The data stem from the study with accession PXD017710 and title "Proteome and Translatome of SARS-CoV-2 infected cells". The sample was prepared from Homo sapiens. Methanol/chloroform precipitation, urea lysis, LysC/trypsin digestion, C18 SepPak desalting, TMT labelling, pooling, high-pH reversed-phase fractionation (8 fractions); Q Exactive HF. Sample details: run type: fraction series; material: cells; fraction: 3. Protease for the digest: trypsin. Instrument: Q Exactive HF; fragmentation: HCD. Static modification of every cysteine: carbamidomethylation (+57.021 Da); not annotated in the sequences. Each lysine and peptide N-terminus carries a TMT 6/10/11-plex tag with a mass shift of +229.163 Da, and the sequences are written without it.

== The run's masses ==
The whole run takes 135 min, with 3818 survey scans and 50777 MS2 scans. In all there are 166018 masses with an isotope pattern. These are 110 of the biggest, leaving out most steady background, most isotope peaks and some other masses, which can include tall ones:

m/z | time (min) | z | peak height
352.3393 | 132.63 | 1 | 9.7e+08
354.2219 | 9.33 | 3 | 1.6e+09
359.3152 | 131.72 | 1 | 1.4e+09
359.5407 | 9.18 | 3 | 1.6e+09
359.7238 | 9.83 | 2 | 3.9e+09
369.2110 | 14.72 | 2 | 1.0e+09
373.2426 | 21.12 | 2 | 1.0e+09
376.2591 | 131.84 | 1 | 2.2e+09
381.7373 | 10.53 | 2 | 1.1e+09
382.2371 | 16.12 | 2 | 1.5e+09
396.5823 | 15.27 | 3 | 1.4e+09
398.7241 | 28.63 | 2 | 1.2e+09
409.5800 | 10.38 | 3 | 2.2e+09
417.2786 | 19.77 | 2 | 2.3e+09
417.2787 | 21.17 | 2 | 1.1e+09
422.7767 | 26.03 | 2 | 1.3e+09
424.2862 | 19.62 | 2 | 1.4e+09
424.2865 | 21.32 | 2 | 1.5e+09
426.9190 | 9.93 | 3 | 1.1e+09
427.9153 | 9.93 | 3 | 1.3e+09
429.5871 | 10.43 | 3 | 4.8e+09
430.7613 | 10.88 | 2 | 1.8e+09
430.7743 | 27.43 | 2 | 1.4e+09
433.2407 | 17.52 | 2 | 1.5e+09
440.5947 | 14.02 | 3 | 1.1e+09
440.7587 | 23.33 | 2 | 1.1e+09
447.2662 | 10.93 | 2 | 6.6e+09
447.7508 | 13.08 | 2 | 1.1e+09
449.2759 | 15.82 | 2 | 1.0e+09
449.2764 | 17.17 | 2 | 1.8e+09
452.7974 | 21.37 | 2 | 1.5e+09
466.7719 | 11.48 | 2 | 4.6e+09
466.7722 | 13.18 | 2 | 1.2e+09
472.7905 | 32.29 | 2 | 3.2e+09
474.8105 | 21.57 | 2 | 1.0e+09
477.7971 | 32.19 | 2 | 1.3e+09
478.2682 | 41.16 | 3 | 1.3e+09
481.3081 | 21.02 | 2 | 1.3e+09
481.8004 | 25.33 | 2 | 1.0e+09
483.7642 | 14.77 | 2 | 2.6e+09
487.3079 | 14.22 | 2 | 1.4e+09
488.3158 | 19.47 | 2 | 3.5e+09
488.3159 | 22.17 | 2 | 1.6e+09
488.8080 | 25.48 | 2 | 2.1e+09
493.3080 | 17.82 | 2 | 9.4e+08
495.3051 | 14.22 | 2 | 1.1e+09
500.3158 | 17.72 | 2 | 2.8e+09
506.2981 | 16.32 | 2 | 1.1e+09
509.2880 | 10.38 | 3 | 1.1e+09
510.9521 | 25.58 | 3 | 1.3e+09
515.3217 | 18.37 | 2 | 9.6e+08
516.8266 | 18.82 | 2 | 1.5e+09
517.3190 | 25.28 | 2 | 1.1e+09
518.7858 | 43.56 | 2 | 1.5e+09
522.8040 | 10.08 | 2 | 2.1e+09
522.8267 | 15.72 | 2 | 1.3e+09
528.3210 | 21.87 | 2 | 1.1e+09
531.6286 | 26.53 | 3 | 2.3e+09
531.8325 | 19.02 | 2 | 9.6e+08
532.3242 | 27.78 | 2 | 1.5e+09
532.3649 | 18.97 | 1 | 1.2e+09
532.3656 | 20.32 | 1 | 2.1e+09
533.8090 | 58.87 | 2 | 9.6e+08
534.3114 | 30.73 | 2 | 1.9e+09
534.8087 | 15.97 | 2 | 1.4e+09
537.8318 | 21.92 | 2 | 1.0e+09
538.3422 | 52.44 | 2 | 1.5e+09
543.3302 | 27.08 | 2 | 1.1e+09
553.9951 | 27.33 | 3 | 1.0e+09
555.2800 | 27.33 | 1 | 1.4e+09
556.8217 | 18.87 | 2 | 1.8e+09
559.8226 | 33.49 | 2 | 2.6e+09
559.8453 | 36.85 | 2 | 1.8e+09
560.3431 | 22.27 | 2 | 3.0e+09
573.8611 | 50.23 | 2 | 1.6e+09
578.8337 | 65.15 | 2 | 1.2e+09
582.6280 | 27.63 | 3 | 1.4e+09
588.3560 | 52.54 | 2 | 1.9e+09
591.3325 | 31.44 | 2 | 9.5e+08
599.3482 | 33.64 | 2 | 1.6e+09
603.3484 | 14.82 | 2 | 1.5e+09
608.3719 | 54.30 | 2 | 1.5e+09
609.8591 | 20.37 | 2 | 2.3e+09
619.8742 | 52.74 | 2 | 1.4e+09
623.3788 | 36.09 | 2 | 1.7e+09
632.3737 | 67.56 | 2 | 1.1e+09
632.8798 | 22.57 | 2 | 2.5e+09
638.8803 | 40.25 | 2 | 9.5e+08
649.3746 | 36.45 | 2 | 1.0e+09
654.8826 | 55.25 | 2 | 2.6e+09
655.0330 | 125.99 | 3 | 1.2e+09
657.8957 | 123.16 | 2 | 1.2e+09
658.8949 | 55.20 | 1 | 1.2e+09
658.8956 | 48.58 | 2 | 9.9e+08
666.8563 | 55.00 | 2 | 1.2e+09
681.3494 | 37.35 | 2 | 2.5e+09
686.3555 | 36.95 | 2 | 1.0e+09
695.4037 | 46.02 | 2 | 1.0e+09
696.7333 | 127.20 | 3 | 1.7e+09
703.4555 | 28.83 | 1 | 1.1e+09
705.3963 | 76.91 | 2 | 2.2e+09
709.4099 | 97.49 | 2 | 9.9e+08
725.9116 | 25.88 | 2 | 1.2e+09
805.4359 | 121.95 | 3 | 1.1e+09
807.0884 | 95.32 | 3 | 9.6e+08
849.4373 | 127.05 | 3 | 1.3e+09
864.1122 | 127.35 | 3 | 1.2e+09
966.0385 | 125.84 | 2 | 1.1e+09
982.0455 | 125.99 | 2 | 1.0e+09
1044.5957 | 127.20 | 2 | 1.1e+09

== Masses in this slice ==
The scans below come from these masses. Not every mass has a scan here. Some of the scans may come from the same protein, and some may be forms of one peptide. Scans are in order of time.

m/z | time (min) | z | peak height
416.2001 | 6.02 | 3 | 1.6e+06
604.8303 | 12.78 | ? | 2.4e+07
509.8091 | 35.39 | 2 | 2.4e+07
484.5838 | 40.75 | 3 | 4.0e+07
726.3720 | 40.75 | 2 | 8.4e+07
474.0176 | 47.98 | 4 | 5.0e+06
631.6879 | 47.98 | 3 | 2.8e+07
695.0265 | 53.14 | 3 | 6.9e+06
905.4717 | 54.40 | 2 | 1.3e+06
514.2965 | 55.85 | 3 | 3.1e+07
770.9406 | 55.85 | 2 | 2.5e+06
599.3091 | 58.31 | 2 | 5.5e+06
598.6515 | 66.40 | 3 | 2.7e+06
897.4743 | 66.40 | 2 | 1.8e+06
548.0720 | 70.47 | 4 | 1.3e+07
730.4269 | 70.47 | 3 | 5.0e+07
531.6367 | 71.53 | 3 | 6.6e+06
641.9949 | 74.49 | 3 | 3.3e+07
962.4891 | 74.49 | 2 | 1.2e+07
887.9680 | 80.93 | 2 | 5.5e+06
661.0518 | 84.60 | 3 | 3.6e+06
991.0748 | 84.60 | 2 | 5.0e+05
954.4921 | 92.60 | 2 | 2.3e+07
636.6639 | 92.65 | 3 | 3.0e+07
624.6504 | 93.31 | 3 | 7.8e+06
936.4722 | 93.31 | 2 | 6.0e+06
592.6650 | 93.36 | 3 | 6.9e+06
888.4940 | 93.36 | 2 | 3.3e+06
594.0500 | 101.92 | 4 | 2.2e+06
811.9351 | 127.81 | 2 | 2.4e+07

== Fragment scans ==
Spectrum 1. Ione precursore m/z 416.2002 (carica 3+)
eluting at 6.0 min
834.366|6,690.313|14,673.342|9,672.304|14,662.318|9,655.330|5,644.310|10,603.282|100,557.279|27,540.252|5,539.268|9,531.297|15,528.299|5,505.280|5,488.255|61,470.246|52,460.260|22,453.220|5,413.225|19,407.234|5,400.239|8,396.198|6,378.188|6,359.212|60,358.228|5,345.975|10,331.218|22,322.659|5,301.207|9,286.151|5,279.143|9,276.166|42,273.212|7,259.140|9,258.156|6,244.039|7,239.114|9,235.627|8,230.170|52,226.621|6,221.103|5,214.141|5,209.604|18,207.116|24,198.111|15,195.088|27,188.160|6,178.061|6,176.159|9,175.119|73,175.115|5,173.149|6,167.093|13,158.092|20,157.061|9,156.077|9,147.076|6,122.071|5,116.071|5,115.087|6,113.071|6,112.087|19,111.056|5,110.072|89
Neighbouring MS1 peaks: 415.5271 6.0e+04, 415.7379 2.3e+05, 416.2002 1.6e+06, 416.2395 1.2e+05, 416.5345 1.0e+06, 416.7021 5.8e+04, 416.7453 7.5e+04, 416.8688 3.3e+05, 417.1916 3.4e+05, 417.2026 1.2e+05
Proposed peptide: EEDSSGHTR
Estimated probability: 0.99
Competing matches: nothing close
Peak identities: 175.119 y1 | 276.166 y2 | 413.225 y3 | 207.116 y3^2+ | 470.246 y4 | 235.627 y4^2+ | 557.279 y5 | 279.143 y5^2+ | 644.310 y6 | 322.659 y6^2+ | 359.212 b1 | 488.255 b2 | 603.282 b3 | 690.313 b4 | 834.366 b6 | 158.092 y1-NH3 | 258.156 y2-H2O | 259.140 y2-NH3 | 396.198 y3-NH3 | 198.111 y3-H2O^2+ | 453.220 y4-NH3 | 226.621 y4-H2O^2+ | 539.268 y5-H2O | 540.252 y5-NH3 | 672.304 b4-H2O | 331.218 a1 | 460.260 a2 | 662.318 a4 | 167.093 int. GH-CO | 195.088 int. GH | 221.103 int. HT-H2O | 239.114 int. HT | 110.072 immonium H | 112.087 immonium R-NH3 | 230.170 tag ion

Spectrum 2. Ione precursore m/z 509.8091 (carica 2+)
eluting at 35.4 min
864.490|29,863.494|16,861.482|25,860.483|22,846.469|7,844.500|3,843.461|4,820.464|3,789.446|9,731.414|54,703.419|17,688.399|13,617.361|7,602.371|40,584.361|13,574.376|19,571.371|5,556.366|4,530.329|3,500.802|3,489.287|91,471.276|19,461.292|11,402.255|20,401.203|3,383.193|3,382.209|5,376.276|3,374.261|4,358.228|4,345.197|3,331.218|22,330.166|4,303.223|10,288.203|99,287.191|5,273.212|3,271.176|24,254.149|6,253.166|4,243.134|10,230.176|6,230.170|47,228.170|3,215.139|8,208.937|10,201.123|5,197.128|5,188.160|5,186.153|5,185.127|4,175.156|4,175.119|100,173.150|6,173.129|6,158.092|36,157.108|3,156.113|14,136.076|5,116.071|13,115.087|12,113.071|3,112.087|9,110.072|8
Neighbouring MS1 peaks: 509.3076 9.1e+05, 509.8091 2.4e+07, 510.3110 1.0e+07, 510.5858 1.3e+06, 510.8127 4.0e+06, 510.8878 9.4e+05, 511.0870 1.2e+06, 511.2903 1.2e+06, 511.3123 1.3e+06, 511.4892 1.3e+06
Proposed peptide: TASIELR
Estimated probability: 0.70
Competing matches: TASLEIR (0.25)
The sequence fits with Ile and with Leu.
Peak identities, assuming the first: 175.119 y1 | 288.203 y2 | 530.329 y4 | 617.361 y5 | 688.399 y6 | 331.218 b1 | 402.255 b2 | 489.287 b3 | 602.371 b4 | 731.414 b5 | 844.500 b6 | 157.108 y1-H2O | 158.092 y1-NH3 | 271.176 y2-NH3 | 471.276 b3-H2O | 584.361 b4-H2O | 303.223 a1 | 374.261 a2 | 461.292 a3 | 574.376 a4 | 703.419 a5 | 500.802 precursor-H2O^2+ | 173.129 int. SI-CO | 201.123 int. SI | 215.139 int. IE-CO | 243.134 int. IE | 330.166 int. SIE | 401.203 int. ASIE | 112.087 immonium R-NH3 | 230.170 tag ion

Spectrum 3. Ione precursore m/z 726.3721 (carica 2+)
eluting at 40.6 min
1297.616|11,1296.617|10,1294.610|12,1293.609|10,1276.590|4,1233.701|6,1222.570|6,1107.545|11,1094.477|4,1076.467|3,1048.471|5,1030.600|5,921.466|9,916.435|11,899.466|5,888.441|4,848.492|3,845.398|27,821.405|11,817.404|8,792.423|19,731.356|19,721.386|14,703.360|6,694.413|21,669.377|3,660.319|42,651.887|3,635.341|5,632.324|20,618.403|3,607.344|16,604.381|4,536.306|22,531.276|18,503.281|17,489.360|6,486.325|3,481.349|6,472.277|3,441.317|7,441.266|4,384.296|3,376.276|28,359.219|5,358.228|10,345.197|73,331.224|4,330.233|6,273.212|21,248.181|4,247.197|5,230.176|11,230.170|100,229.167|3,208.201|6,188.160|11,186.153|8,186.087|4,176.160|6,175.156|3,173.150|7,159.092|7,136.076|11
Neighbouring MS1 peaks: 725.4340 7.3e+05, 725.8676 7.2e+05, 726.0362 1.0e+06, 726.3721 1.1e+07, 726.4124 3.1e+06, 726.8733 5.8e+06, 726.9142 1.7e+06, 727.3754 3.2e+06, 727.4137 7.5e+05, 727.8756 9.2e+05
Proposed peptide: DWEANACK
Estimated probability: 0.99
Competing matches: nothing close
Peak identities: 376.276 y1 | 536.306 y2 | 607.344 y3 | 721.386 y4 | 792.423 y5 | 921.466 y6 | 1107.545 y7 | 345.197 b1 | 531.276 b2 | 660.319 b3 | 731.356 b4 | 845.398 b5 | 916.435 b6 | 1076.467 b7 | 503.281 a2 | 632.324 a3 | 703.360 a4 | 817.404 a5 | 888.441 a6 | 1048.471 a7 | 186.087 int. AN | 159.092 immonium W | 230.170 tag ion

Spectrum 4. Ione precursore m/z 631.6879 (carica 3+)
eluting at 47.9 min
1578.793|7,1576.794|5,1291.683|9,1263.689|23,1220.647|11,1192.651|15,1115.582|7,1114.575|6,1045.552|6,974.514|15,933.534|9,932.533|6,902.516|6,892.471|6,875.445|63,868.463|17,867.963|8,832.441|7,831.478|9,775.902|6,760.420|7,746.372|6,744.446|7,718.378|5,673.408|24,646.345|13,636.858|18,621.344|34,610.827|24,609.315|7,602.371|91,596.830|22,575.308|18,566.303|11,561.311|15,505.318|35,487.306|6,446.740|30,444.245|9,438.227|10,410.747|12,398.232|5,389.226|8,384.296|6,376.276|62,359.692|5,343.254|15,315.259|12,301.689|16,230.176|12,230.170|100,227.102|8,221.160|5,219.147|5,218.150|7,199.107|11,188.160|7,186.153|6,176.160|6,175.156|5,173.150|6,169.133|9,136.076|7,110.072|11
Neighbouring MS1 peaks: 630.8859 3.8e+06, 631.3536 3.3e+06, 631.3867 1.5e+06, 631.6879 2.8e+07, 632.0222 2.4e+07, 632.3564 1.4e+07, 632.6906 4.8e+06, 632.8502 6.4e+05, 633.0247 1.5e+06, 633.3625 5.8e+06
Proposed peptide: LYDRDVASAAPEK
Estimated probability: 0.99
Competing matches: nothing close
Peak identities: 376.276 y1 | 505.318 y2 | 602.371 y3 | 301.689 y3^2+ | 673.408 y4 | 744.446 y5 | 831.478 y6 | 902.516 y7 | 636.858 y10^2+ | 775.902 y12^2+ | 343.254 b1 | 621.344 b3 | 389.226 b4^2+ | 892.471 b5 | 446.740 b5^2+ | 575.308 b8^2+ | 1220.647 b9 | 610.827 b9^2+ | 1291.683 b10 | 646.345 b10^2+ | 487.306 y2-H2O | 760.420 b4-NH3 | 875.445 b5-NH3 | 438.227 b5-NH3^2+ | 974.514 b6-NH3 | 1045.552 b7-NH3 | 566.303 b8-H2O^2+ | 315.259 a1 | 1192.651 a9 | 1263.689 a10 | 199.107 int. PE-CO | 227.102 int. PE | 136.076 immonium Y | 230.170 tag ion

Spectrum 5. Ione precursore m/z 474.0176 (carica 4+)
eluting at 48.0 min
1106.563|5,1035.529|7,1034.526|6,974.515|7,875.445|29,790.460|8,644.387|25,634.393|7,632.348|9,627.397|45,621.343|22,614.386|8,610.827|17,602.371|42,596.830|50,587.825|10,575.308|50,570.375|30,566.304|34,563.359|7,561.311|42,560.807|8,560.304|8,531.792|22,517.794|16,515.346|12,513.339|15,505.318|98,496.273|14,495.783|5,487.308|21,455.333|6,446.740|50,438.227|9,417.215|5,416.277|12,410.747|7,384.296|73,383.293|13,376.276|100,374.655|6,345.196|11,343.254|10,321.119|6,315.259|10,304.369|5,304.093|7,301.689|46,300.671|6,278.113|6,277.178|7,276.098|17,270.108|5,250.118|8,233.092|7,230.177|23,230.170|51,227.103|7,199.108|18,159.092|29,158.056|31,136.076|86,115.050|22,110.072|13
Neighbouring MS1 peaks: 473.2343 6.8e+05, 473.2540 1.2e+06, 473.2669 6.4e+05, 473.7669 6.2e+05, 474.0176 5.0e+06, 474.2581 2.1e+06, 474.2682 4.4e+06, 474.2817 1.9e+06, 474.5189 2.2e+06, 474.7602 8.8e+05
The same neutral mass as scan 4, in a different charge state and at about the same time. Recurring here: scan 4's b3, b5^2+, b8^2+, b9^2+, y1, y2, y3 and y3^2+.
Proposed peptide: LYDRDVASAAPEK
Estimated probability: 0.99
Competing matches: nothing close
Peak identities: 376.276 y1 | 505.318 y2 | 602.371 y3 | 301.689 y3^2+ | 343.254 b1 | 621.343 b3 | 446.740 b5^2+ | 496.273 b6^2+ | 531.792 b7^2+ | 575.308 b8^2+ | 610.827 b9^2+ | 487.308 y2-H2O | 875.445 b5-NH3 | 438.227 b5-NH3^2+ | 974.515 b6-NH3 | 566.304 b8-H2O^2+ | 315.259 a1 | 199.108 int. PE-CO | 227.103 int. PE | 136.076 immonium Y | 230.170 tag ion

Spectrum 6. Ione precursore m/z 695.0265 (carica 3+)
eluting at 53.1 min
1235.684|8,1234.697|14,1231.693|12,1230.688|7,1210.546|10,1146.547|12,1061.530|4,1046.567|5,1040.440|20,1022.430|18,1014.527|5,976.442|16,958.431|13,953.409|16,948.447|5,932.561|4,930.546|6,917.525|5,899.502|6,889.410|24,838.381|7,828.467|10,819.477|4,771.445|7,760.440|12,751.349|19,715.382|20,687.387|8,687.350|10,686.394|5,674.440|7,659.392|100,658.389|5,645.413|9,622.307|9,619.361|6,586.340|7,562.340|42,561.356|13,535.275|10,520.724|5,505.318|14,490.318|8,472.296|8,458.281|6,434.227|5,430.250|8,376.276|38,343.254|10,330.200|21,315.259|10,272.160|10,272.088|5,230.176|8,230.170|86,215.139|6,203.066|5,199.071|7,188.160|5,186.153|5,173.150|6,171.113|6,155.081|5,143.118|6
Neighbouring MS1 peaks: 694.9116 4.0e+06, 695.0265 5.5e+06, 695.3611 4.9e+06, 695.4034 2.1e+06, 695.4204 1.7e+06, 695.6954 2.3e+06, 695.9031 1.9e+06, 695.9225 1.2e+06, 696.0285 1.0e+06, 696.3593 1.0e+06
Proposed peptide: GM(+15.99)TSESDSIGLTPGEK
Estimated probability: 0.99
Competing matches: nothing close
Peak identities: 376.276 y1 | 505.318 y2 | 562.340 y3 | 659.392 y4 | 330.200 y4^2+ | 760.440 y5 | 930.546 y7 | 434.227 b2 | 535.275 b3 | 622.307 b4 | 751.349 b5 | 838.381 b6 | 953.409 b7 | 1040.440 b8 | 1210.546 b10 | 687.350 b5-CH4SO | 889.410 b7-CH4SO | 976.442 b8-CH4SO | 1022.430 b8-H2O | 1146.547 b10-CH4SO | 143.118 int. IG-CO | 155.081 int. PG | 171.113 int. IG | 203.066 int. SD | 215.139 int. LT | 272.160 int. GLT | 230.170 tag ion

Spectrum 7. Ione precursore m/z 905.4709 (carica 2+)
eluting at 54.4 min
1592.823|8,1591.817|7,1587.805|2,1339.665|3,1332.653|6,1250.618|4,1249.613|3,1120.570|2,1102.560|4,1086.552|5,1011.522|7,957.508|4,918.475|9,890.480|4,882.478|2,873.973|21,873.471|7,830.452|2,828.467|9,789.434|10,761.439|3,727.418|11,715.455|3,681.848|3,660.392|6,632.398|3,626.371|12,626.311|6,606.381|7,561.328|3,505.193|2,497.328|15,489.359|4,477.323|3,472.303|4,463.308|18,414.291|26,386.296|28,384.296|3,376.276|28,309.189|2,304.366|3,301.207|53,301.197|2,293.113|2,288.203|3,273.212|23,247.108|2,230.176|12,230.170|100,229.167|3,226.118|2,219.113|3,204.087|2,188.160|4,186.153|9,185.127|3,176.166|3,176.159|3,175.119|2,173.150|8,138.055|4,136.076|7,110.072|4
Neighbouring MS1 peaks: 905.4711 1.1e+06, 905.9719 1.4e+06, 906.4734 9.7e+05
Proposed peptide: AIM(+15.99)YEETTYSK
Estimated probability: 0.99
Competing matches: nothing close
Peak identities: 376.276 y1 | 463.308 y2 | 626.371 y3 | 727.418 y4 | 828.467 y5 | 957.508 y6 | 1086.552 y7 | 1249.613 y8 | 301.207 b1 | 414.291 b2 | 561.328 b3 | 1332.653 y9-CH4SO | 497.328 b3-CH4SO | 660.392 b4-CH4SO | 789.434 b5-CH4SO | 918.475 b6-CH4SO | 1120.570 b8-CH4SO | 273.212 a1 | 386.296 a2 | 873.471 precursor-CH4SO^2+ | 293.113 int. YE | 136.076 immonium Y | 230.170 tag ion | 1250.618 y8 isotope

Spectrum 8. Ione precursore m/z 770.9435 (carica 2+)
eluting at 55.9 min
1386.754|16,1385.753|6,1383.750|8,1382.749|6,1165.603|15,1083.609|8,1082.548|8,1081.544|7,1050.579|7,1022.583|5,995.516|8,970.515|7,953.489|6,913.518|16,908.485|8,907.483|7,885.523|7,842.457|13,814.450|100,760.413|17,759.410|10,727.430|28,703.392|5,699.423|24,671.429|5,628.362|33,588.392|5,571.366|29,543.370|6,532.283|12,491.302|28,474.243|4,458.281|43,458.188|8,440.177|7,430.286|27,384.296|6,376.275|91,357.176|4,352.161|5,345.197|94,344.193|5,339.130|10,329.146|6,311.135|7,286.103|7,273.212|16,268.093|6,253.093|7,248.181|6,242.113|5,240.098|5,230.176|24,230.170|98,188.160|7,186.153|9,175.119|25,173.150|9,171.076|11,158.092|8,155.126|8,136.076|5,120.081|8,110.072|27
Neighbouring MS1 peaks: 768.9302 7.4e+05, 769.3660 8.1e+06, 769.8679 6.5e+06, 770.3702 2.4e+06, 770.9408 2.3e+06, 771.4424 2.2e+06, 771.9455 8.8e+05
Proposed peptide: DILQDVHDK
Estimated probability: 0.99
Competing matches: nothing close
Peak identities: 376.275 y1 | 491.302 y2 | 628.362 y3 | 727.430 y4 | 842.457 y5 | 970.515 y6 | 1083.609 y7 | 345.197 b1 | 458.281 b2 | 571.366 b3 | 699.423 b4 | 814.450 b5 | 913.518 b6 | 1050.579 b7 | 1165.603 b8 | 953.489 y6-NH3 | 430.286 a2 | 543.370 a3 | 671.429 a4 | 885.523 a6 | 1022.583 a7 | 253.093 int. HD | 352.161 int. DVH | 357.176 int. LQD | 110.072 immonium H | 230.170 tag ion

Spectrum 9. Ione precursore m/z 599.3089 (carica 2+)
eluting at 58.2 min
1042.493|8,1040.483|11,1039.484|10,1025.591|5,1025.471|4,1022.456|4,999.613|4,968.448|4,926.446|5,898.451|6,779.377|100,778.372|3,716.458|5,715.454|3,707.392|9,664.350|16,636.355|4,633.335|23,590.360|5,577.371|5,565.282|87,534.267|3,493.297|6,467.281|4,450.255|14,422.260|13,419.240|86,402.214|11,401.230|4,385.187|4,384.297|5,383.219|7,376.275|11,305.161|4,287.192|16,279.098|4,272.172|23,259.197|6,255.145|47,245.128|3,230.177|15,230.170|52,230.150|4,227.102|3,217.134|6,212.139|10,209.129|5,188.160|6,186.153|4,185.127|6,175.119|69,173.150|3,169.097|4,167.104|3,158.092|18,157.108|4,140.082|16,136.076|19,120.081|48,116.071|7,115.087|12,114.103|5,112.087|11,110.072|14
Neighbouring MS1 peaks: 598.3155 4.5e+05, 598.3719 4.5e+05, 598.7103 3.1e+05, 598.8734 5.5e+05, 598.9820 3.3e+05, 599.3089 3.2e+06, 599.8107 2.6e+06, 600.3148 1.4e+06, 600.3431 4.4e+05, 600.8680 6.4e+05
Proposed peptide: GYDVDFPR
Estimated probability: 0.99
Competing matches: nothing close
Peak identities: 175.119 y1 | 272.172 y2 | 419.240 y3 | 534.267 y4 | 633.335 y5 | 287.192 b1 | 450.255 b2 | 565.282 b3 | 664.350 b4 | 779.377 b5 | 926.446 b6 | 157.108 y1-H2O | 158.092 y1-NH3 | 255.145 y2-NH3 | 401.230 y3-H2O | 402.214 y3-NH3 | 259.197 a1 | 422.260 a2 | 636.355 a4 | 898.451 a6 | 217.134 int. FP-CO | 245.128 int. FP | 279.098 int. YD | 112.087 immonium R-NH3 | 120.081 immonium F | 136.076 immonium Y | 230.170 tag ion

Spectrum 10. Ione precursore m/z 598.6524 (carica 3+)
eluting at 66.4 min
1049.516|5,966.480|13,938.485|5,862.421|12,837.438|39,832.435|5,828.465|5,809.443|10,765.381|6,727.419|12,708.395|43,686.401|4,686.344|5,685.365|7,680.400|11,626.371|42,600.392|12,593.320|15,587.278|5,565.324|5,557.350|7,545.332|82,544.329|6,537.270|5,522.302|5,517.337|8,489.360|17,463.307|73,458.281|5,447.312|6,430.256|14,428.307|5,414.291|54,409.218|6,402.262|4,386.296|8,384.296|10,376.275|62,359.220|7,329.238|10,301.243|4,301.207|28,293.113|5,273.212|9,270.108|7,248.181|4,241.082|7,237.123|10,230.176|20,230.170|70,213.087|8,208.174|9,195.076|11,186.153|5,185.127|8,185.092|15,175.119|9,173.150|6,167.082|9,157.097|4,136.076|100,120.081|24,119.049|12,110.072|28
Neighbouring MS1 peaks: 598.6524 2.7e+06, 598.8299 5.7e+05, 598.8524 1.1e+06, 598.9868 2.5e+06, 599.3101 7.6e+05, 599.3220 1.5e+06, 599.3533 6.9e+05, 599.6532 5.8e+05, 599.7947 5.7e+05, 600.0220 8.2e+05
Relative to scan 7, this peptide measures about 15.99 Da lighter. Recurring here: scan 7's b1, b2, y1, y2, y3, y4 and y5. Moved by the same mass: that scan's b3 to 545.332.
Proposed peptide: AIMYEETTYSK
Estimated probability: 0.99
Competing matches: nothing close
Peak identities: 376.275 y1 | 463.307 y2 | 626.371 y3 | 727.419 y4 | 828.465 y5 | 301.207 b1 | 414.291 b2 | 545.332 b3 | 708.395 b4 | 837.438 b5 | 966.480 b6 | 1049.516 b7-H2O | 273.212 a1 | 386.296 a2 | 517.337 a3 | 680.400 a4 | 809.443 a5 | 938.485 a6 | 293.113 int. YE | 136.076 immonium Y | 230.170 tag ion

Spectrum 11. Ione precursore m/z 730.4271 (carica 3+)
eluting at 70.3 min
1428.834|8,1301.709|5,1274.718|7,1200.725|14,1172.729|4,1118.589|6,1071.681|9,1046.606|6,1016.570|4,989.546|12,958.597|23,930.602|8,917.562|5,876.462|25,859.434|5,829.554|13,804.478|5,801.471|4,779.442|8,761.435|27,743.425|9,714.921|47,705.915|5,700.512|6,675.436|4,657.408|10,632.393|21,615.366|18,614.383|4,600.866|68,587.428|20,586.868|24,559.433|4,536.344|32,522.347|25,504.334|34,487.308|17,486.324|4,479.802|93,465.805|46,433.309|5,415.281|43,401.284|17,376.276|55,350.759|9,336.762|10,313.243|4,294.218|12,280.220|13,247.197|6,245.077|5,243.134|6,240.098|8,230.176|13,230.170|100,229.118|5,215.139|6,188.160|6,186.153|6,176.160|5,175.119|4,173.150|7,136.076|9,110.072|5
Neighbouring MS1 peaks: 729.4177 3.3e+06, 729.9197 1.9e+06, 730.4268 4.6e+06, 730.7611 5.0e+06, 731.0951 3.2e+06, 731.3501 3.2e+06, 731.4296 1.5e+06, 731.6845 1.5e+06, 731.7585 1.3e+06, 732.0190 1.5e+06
Proposed peptide: KLEELELDEQQK
Estimated probability: 0.99
Competing matches: nothing close
Peak identities: 376.276 y1 | 504.334 y2 | 632.393 y3 | 761.435 y4 | 876.462 y5 | 989.546 y6 | 1118.589 y7 | 587.428 b1 | 294.218 b1^2+ | 700.512 b2 | 350.759 b2^2+ | 829.554 b3 | 415.281 b3^2+ | 958.597 b4 | 479.802 b4^2+ | 1071.681 b5 | 536.344 b5^2+ | 1200.725 b6 | 600.866 b6^2+ | 657.408 b7^2+ | 1428.834 b8 | 714.921 b8^2+ | 779.442 b9^2+ | 486.324 y2-H2O | 487.308 y2-NH3 | 614.383 y3-H2O | 615.366 y3-NH3 | 743.425 y4-H2O | 859.434 y5-NH3 | 705.915 b8-H2O^2+ | 559.433 a1 | 930.602 a4 | 1172.729 a6 | 215.139 int. LE-CO | 229.118 int. LD | 243.134 int. LE | 245.077 int. DE | 230.170 tag ion

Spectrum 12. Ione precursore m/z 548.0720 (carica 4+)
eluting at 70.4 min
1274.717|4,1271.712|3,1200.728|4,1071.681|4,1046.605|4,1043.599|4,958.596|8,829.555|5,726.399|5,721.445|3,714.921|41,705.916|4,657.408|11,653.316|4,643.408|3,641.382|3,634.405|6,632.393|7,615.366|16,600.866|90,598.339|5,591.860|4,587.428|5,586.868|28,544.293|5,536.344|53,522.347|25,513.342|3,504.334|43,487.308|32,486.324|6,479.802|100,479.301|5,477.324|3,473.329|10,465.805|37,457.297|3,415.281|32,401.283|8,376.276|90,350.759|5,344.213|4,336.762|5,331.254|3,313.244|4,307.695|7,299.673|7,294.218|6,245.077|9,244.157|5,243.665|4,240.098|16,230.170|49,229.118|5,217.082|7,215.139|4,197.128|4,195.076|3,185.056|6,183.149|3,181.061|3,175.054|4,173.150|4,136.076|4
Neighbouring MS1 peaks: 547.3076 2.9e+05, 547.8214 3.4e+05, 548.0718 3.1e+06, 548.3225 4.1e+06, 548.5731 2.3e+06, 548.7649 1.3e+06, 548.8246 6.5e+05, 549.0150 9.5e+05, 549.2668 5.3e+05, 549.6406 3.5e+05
The same neutral mass as scan 11, at another charge and at about the same time. The peaks in common include scan 11's b5^2+, b6, b6^2+, b7^2+, b8^2+, y1, y2 and y3.
Proposed peptide: KLEELELDEQQK
Estimated probability: 0.99
Competing matches: nothing close
Peak identities: 376.276 y1 | 504.334 y2 | 632.393 y3 | 587.428 b1 | 294.218 b1^2+ | 350.759 b2^2+ | 829.555 b3 | 415.281 b3^2+ | 958.596 b4 | 479.802 b4^2+ | 1071.681 b5 | 536.344 b5^2+ | 1200.728 b6 | 600.866 b6^2+ | 657.408 b7^2+ | 714.921 b8^2+ | 486.324 y2-H2O | 487.308 y2-NH3 | 244.157 y2-NH3^2+ | 615.366 y3-NH3 | 591.860 b6-H2O^2+ | 705.916 b8-H2O^2+ | 217.082 int. DE-CO | 229.118 int. LD | 245.077 int. DE | 230.170 tag ion

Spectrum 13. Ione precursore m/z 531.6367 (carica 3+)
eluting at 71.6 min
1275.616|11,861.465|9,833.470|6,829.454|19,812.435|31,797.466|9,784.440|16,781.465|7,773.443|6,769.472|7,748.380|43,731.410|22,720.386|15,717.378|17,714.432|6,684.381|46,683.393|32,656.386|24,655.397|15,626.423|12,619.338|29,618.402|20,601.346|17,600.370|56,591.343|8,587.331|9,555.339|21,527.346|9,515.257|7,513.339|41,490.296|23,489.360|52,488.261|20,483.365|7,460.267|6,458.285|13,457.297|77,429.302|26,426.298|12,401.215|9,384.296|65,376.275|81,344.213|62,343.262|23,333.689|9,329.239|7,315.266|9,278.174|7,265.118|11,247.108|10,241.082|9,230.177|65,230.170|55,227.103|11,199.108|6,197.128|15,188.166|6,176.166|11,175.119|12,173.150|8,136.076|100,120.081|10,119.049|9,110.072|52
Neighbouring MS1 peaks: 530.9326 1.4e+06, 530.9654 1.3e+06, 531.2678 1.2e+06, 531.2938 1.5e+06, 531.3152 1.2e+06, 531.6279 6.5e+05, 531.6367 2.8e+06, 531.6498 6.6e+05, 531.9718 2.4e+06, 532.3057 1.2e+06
Proposed peptide: NLPEEYELK
Estimated probability: 0.99
Competing matches: nothing close
Peak identities: 376.275 y1 | 489.360 y2 | 618.402 y3 | 781.465 y4 | 344.213 b1 | 457.297 b2 | 683.393 b4 | 812.435 b5 | 429.302 a2 | 655.397 a4 | 784.440 a5 | 136.076 immonium Y | 230.170 tag ion

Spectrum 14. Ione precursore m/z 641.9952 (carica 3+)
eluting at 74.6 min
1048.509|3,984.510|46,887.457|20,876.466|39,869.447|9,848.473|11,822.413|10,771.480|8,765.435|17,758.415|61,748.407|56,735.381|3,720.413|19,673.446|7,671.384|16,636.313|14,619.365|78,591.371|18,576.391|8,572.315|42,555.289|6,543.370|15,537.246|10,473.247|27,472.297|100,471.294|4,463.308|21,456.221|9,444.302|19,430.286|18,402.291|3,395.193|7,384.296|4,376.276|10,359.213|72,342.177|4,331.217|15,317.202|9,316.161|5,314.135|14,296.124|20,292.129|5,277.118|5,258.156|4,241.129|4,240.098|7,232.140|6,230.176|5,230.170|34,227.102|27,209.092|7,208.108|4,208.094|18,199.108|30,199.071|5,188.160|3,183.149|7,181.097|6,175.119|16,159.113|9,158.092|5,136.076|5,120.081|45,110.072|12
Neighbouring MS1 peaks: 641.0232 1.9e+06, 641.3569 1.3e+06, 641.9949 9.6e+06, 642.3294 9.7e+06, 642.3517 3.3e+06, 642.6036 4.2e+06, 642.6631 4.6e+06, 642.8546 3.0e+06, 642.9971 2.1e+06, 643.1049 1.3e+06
Proposed peptide: EIFEQPESVVNTM(+15.99)R
Estimated probability: 0.99
Competing matches: nothing close
Peak identities: 175.119 y1 | 537.246 y4 | 636.313 y5 | 735.381 y6 | 822.413 y7 | 1048.509 y9 | 359.213 b1 | 472.297 b2 | 619.365 b3 | 748.407 b4 | 876.466 b5 | 158.092 y1-NH3 | 258.156 y2-CH4SO | 473.247 y4-CH4SO | 572.315 y5-CH4SO | 671.384 y6-CH4SO | 758.415 y7-CH4SO | 887.457 y8-CH4SO | 984.510 y9-CH4SO | 331.217 a1 | 444.302 a2 | 591.371 a3 | 720.413 a4 | 848.473 a5 | 199.108 int. PE-CO | 209.092 int. PE-H2O | 227.102 int. PE | 277.118 int. FE | 296.124 int. PES-H2O | 314.135 int. PES | 120.081 immonium F | 230.170 tag ion

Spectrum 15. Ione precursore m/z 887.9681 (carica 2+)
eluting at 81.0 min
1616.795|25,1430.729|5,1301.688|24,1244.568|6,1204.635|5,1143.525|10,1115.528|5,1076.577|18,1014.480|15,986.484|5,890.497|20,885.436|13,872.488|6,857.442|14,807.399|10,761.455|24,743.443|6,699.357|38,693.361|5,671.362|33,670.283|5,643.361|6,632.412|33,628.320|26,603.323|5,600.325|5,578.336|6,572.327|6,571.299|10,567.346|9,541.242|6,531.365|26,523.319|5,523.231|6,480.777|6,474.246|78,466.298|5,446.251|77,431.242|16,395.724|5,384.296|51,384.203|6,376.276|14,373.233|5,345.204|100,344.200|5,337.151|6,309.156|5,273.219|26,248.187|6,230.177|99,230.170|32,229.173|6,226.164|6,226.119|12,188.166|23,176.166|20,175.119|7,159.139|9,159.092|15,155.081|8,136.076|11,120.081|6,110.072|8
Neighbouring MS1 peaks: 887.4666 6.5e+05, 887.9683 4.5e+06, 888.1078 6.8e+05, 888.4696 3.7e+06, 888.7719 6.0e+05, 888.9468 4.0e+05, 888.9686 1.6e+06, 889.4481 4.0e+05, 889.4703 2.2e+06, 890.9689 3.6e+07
Proposed peptide: no confident match

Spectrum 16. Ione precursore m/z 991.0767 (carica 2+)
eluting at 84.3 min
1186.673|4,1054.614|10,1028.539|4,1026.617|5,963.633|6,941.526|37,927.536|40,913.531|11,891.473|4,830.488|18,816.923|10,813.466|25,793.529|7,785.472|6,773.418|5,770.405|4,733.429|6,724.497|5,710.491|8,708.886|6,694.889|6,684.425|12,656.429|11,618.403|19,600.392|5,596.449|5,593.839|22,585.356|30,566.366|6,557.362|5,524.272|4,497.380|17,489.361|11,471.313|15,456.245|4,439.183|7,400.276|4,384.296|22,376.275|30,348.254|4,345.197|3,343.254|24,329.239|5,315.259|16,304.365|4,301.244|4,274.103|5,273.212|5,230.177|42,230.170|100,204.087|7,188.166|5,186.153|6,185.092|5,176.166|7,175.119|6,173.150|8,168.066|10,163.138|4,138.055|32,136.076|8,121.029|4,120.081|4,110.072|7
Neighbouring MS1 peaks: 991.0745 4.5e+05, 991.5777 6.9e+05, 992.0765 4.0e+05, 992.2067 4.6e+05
Proposed peptide: LQNVEQLPPDEIK
Estimated probability: 0.99
Competing matches: nothing close
Peak identities: 376.275 y1 | 489.361 y2 | 618.403 y3 | 733.429 y4 | 830.488 y5 | 927.536 y6 | 343.254 b1 | 471.313 b2 | 585.356 b3 | 684.425 b4 | 813.466 b5 | 941.526 b6 | 1054.614 b7 | 600.392 y3-H2O | 315.259 a1 | 557.362 a3 | 656.429 a4 | 785.472 a5 | 913.531 a6 | 1026.617 a7 | 439.183 int. PPDE | 230.170 tag ion

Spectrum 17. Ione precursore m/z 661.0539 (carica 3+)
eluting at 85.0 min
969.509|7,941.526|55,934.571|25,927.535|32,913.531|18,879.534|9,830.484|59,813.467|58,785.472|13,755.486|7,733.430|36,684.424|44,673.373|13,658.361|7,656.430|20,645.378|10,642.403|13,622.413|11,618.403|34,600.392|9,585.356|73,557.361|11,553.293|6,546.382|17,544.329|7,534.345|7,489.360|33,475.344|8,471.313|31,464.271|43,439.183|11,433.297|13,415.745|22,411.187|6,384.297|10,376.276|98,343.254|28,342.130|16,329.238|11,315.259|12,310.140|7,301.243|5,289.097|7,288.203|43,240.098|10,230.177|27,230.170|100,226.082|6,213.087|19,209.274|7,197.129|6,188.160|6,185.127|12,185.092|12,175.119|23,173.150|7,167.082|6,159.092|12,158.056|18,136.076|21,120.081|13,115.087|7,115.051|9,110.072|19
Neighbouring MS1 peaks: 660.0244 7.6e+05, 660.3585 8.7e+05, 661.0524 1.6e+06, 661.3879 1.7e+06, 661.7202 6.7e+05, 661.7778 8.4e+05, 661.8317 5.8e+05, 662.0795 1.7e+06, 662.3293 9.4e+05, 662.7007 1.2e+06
Same neutral mass as scan 16, in a different charge state. Recurring here: scan 16's b5, b6, y1, y2, y3, y4, y5 and y6.
Proposed peptide: LQNVEQLPPDEIK
Estimated probability: 0.99
Competing matches: nothing close
Peak identities: 376.276 y1 | 489.360 y2 | 618.403 y3 | 733.430 y4 | 830.484 y5 | 415.745 y5^2+ | 927.535 y6 | 464.271 y6^2+ | 343.254 b1 | 471.313 b2 | 585.356 b3 | 684.424 b4 | 813.467 b5 | 941.526 b6 | 600.392 y3-H2O | 315.259 a1 | 557.361 a3 | 656.430 a4 | 785.472 a5 | 913.531 a6 | 185.092 int. PD-CO | 213.087 int. PD | 310.140 int. PPD | 342.130 int. PDE | 439.183 int. PPDE | 230.170 tag ion

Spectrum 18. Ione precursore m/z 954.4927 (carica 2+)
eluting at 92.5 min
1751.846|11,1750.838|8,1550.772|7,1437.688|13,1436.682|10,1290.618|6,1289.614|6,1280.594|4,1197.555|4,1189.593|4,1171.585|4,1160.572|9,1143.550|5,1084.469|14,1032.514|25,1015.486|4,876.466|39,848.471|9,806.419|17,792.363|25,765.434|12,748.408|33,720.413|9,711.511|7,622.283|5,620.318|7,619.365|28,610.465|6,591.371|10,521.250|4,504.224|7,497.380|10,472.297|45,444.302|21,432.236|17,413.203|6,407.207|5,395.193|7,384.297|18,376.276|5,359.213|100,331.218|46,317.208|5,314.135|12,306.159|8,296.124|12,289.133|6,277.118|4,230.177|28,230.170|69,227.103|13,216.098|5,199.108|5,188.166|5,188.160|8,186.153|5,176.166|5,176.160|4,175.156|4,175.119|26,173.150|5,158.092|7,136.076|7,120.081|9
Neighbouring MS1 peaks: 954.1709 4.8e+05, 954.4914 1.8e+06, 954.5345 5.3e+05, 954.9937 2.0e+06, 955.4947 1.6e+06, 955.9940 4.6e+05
Compared with scan 14, the neutral mass is about 15.99 Da lighter. Shared peaks include that scan's b1, b2, b3, b4, b5 and y1. Shifted by that mass: that scan's y4 to 521.250, y5 to 620.318, y7 to 806.419, y9 to 1032.514.
Proposed peptide: EIFEQPESVVNTMR
Estimated probability: 0.99
Competing matches: nothing close
Peak identities: 175.119 y1 | 306.159 y2 | 407.207 y3 | 521.250 y4 | 620.318 y5 | 806.419 y7 | 1032.514 y9 | 1160.572 y10 | 1289.614 y11 | 1436.682 y12 | 359.213 b1 | 472.297 b2 | 619.365 b3 | 748.408 b4 | 876.466 b5 | 1189.593 b8 | 158.092 y1-NH3 | 289.133 y2-NH3 | 504.224 y4-NH3 | 1015.486 y9-NH3 | 1143.550 y10-NH3 | 1171.585 b8-H2O | 331.218 a1 | 444.302 a2 | 591.371 a3 | 720.413 a4 | 848.471 a5 | 199.108 int. PE-CO | 216.098 int. NT | 227.103 int. PE | 277.118 int. FE | 296.124 int. PES-H2O | 314.135 int. PES | 413.203 int. PESV | 120.081 immonium F | 230.170 tag ion | 1290.618 y11 isotope | 1437.688 y12 isotope

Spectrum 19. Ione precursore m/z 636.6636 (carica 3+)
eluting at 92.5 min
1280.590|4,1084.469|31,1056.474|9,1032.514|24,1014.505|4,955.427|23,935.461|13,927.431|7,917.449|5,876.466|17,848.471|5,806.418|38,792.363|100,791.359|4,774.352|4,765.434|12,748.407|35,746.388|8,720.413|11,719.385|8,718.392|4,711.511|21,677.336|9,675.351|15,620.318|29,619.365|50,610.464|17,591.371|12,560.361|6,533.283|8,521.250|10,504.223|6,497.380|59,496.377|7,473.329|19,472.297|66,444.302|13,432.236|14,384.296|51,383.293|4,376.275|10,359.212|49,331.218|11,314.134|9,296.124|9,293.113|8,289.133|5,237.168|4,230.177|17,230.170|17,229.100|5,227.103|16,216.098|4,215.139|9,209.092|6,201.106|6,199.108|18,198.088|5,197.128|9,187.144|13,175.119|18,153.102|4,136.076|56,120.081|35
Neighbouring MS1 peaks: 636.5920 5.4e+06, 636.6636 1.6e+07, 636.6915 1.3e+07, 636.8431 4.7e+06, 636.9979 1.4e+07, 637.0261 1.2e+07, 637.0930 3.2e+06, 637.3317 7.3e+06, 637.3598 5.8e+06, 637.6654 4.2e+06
Same neutral mass as scan 18, in a different charge state and at about the same time. The peaks in common include scan 18's b3, b4, b5, y1, y4, y5, y7 and y9.
Proposed peptide: EIFEQPESVVNTMR
Estimated probability: 0.99
Competing matches: nothing close
Peak identities: 175.119 y1 | 521.250 y4 | 620.318 y5 | 719.385 y6 | 806.418 y7 | 935.461 y8 | 1032.514 y9 | 359.212 b1 | 472.297 b2 | 619.365 b3 | 748.407 b4 | 876.466 b5 | 289.133 y2-NH3 | 504.223 y4-NH3 | 917.449 y8-H2O | 1014.505 y9-H2O | 331.218 a1 | 444.302 a2 | 591.371 a3 | 720.413 a4 | 848.471 a5 | 296.124 int. PES-H2O | 314.134 int. PES | 120.081 immonium F | 230.170 tag ion

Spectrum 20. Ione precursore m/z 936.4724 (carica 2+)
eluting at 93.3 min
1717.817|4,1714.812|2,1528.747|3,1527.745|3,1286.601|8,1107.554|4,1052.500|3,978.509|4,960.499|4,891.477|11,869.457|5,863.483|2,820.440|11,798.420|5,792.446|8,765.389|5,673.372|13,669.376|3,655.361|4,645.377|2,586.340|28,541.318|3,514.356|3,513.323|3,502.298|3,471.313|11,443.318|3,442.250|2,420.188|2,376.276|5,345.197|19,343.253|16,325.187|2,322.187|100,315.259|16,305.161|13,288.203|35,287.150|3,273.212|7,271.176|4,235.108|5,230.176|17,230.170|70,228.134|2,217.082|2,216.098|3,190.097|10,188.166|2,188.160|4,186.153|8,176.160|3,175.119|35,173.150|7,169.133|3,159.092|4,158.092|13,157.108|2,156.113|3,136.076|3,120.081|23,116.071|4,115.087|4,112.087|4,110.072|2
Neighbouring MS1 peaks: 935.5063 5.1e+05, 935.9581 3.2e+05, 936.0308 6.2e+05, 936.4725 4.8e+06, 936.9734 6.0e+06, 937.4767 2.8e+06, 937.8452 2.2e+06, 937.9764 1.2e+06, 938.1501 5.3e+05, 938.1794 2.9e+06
Proposed peptide: LQDSFASETNLDFR
Estimated probability: 0.99
Competing matches: nothing close
Peak identities: 175.119 y1 | 322.187 y2 | 765.389 y6 | 1052.500 y9 | 1286.601 y11 | 343.253 b1 | 471.313 b2 | 586.340 b3 | 673.372 b4 | 820.440 b5 | 891.477 b6 | 978.509 b7 | 1107.554 b8 | 157.108 y1-H2O | 158.092 y1-NH3 | 305.161 y2-NH3 | 420.188 y3-NH3 | 655.361 b4-H2O | 960.499 b7-H2O | 315.259 a1 | 443.318 a2 | 645.377 a4 | 792.446 a5 | 863.483 a6 | 216.098 int. TN | 217.082 int. SE | 228.134 int. NL | 235.108 int. SF | 112.087 immonium R-NH3 | 120.081 immonium F | 230.170 tag ion

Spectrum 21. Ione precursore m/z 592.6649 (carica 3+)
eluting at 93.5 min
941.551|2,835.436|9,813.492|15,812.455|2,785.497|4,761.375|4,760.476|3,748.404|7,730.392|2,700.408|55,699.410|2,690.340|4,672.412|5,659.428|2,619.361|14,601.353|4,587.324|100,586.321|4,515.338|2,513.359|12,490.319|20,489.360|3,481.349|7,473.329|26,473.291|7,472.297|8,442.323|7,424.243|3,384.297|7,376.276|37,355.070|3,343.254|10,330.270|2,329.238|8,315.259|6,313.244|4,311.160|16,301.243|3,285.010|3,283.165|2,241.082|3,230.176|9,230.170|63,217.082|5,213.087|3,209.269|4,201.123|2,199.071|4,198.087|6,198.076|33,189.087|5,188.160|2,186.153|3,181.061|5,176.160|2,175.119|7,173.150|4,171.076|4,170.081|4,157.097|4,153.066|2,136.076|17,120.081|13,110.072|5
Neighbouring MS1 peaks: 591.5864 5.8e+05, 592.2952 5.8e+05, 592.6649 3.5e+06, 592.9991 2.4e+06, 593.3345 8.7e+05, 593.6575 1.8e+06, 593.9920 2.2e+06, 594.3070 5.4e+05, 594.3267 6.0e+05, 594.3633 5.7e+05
Proposed peptide: IEDLLQSEENK
Estimated probability: 0.99
Competing matches: nothing close
Peak identities: 376.276 y1 | 490.319 y2 | 619.361 y3 | 748.404 y4 | 835.436 y5 | 343.254 b1 | 472.297 b2 | 587.324 b3 | 700.408 b4 | 813.492 b5 | 941.551 b6 | 473.291 y2-NH3 | 601.353 y3-H2O | 730.392 y4-H2O | 315.259 a1 | 672.412 a4 | 785.497 a5 | 189.087 int. SE-CO | 199.071 int. SE-H2O | 217.082 int. SE | 230.170 tag ion

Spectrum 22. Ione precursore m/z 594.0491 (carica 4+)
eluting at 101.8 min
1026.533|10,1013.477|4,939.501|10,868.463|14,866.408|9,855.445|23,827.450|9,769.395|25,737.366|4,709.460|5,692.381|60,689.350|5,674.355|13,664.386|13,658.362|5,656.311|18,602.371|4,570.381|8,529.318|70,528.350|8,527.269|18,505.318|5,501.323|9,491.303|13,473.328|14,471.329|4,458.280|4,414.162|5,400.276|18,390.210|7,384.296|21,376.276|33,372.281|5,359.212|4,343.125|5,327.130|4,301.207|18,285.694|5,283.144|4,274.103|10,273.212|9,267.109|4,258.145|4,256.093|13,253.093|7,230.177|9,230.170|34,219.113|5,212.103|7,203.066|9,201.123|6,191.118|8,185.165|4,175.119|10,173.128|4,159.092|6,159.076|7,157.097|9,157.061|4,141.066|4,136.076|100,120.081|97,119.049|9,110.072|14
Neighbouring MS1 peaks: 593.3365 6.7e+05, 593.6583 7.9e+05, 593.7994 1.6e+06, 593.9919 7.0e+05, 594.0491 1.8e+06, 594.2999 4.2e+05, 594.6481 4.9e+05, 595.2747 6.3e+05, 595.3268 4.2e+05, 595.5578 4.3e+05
Proposed peptide: AVEYYFASDASAVIEHTNR picked at isotope +1
Estimated probability: 0.99
Competing matches: nothing close
Peak identities: 175.119 y1 | 390.210 y3 | 527.269 y4 | 656.311 y5 | 769.395 y6 | 868.463 y7 | 939.501 y8 | 1026.533 y9 | 301.207 b1 | 400.276 b2 | 529.318 b3 | 692.381 b4 | 855.445 b5 | 273.212 a1 | 372.281 a2 | 501.323 a3 | 664.386 a4 | 827.450 a5 | 141.066 int. AS-H2O | 159.076 int. AS | 191.118 int. FA-CO | 203.066 int. SD | 219.113 int. FA | 256.093 int. ASD-H2O | 258.145 int. SAV | 267.109 int. EH | 274.103 int. ASD | 110.072 immonium H | 120.081 immonium F | 136.076 immonium Y | 230.170 tag ion

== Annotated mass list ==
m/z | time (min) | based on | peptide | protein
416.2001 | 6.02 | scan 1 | EEDSSGHTR | MSH6
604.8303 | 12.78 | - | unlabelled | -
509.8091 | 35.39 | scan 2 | TASIELR (I or L uncertain) | NUP205 (or a close relative)
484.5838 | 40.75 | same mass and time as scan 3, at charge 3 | DWEANACK | GFPT1
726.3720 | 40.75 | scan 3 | DWEANACK | GFPT1
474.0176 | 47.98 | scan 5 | LYDRDVASAAPEK | POLDIP2
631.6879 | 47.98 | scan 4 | LYDRDVASAAPEK | POLDIP2
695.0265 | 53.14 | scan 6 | GM(+15.99)TSESDSIGLTPGEK | MSH6
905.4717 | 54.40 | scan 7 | AIM(+15.99)YEETTYSK | MSH6
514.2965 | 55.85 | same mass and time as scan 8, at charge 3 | DILQDVHDK | NUP205
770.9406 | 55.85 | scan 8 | DILQDVHDK | NUP205
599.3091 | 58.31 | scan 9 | GYDVDFPR | GFPT1 (or a close relative)
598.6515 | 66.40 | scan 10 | AIMYEETTYSK | MSH6
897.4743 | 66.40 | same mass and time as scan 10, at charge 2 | AIMYEETTYSK | MSH6
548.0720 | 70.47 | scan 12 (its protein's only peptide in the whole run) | KLEELELDEQQK | MAP2K2 (rests on one peptide)
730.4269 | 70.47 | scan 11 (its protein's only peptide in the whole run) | KLEELELDEQQK | MAP2K2 (rests on one peptide)
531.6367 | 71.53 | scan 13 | NLPEEYELK | MSH6
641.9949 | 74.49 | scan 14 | EIFEQPESVVNTM(+15.99)R | GFPT1
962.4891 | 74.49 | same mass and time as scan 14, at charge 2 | EIFEQPESVVNTM(+15.99)R | GFPT1
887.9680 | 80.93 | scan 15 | unlabelled | -
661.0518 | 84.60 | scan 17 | LQNVEQLPPDEIK | NUP205
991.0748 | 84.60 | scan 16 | LQNVEQLPPDEIK | NUP205
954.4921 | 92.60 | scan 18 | EIFEQPESVVNTMR | GFPT1
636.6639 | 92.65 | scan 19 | EIFEQPESVVNTMR | GFPT1
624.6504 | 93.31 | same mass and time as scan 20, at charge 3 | LQDSFASETNLDFR | NUP205
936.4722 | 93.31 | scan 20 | LQDSFASETNLDFR | NUP205
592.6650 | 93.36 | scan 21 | IEDLLQSEENK | PARN
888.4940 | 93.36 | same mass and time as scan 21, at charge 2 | IEDLLQSEENK | PARN
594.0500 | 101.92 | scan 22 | AVEYYFASDASAVIEHTNR picked at isotope +1 | GFPT1
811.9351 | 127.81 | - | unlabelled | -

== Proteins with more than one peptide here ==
- Scans 1, 6, 7, 10 and 13: 4 peptides of DNA mismatch repair protein Msh6 (MSH6, P52701). These scans cover residues 546-554, 661-676, 842-852 and 989-997 of its 1360 residues.
- Scans 2, 8, 16, 17 and 20: 4 peptides of Nuclear pore complex protein Nup205 (NUP205, Q92621). These scans cover residues 1119-1125, 1313-1321, 1840-1852 and 1936-1949 of its 2012 residues. 1 of the peptides could also come from a close relative.
- Scans 3, 9, 14, 18, 19 and 22: 4 peptides of Glutamine--fructose-6-phosphate aminotransferase [isomerizing] 1 (GFPT1, Q06210). These scans cover residues 49-56, 272-290, 346-359 and 683-690 of its 699 residues. 1 of the peptides could also come from a close relative.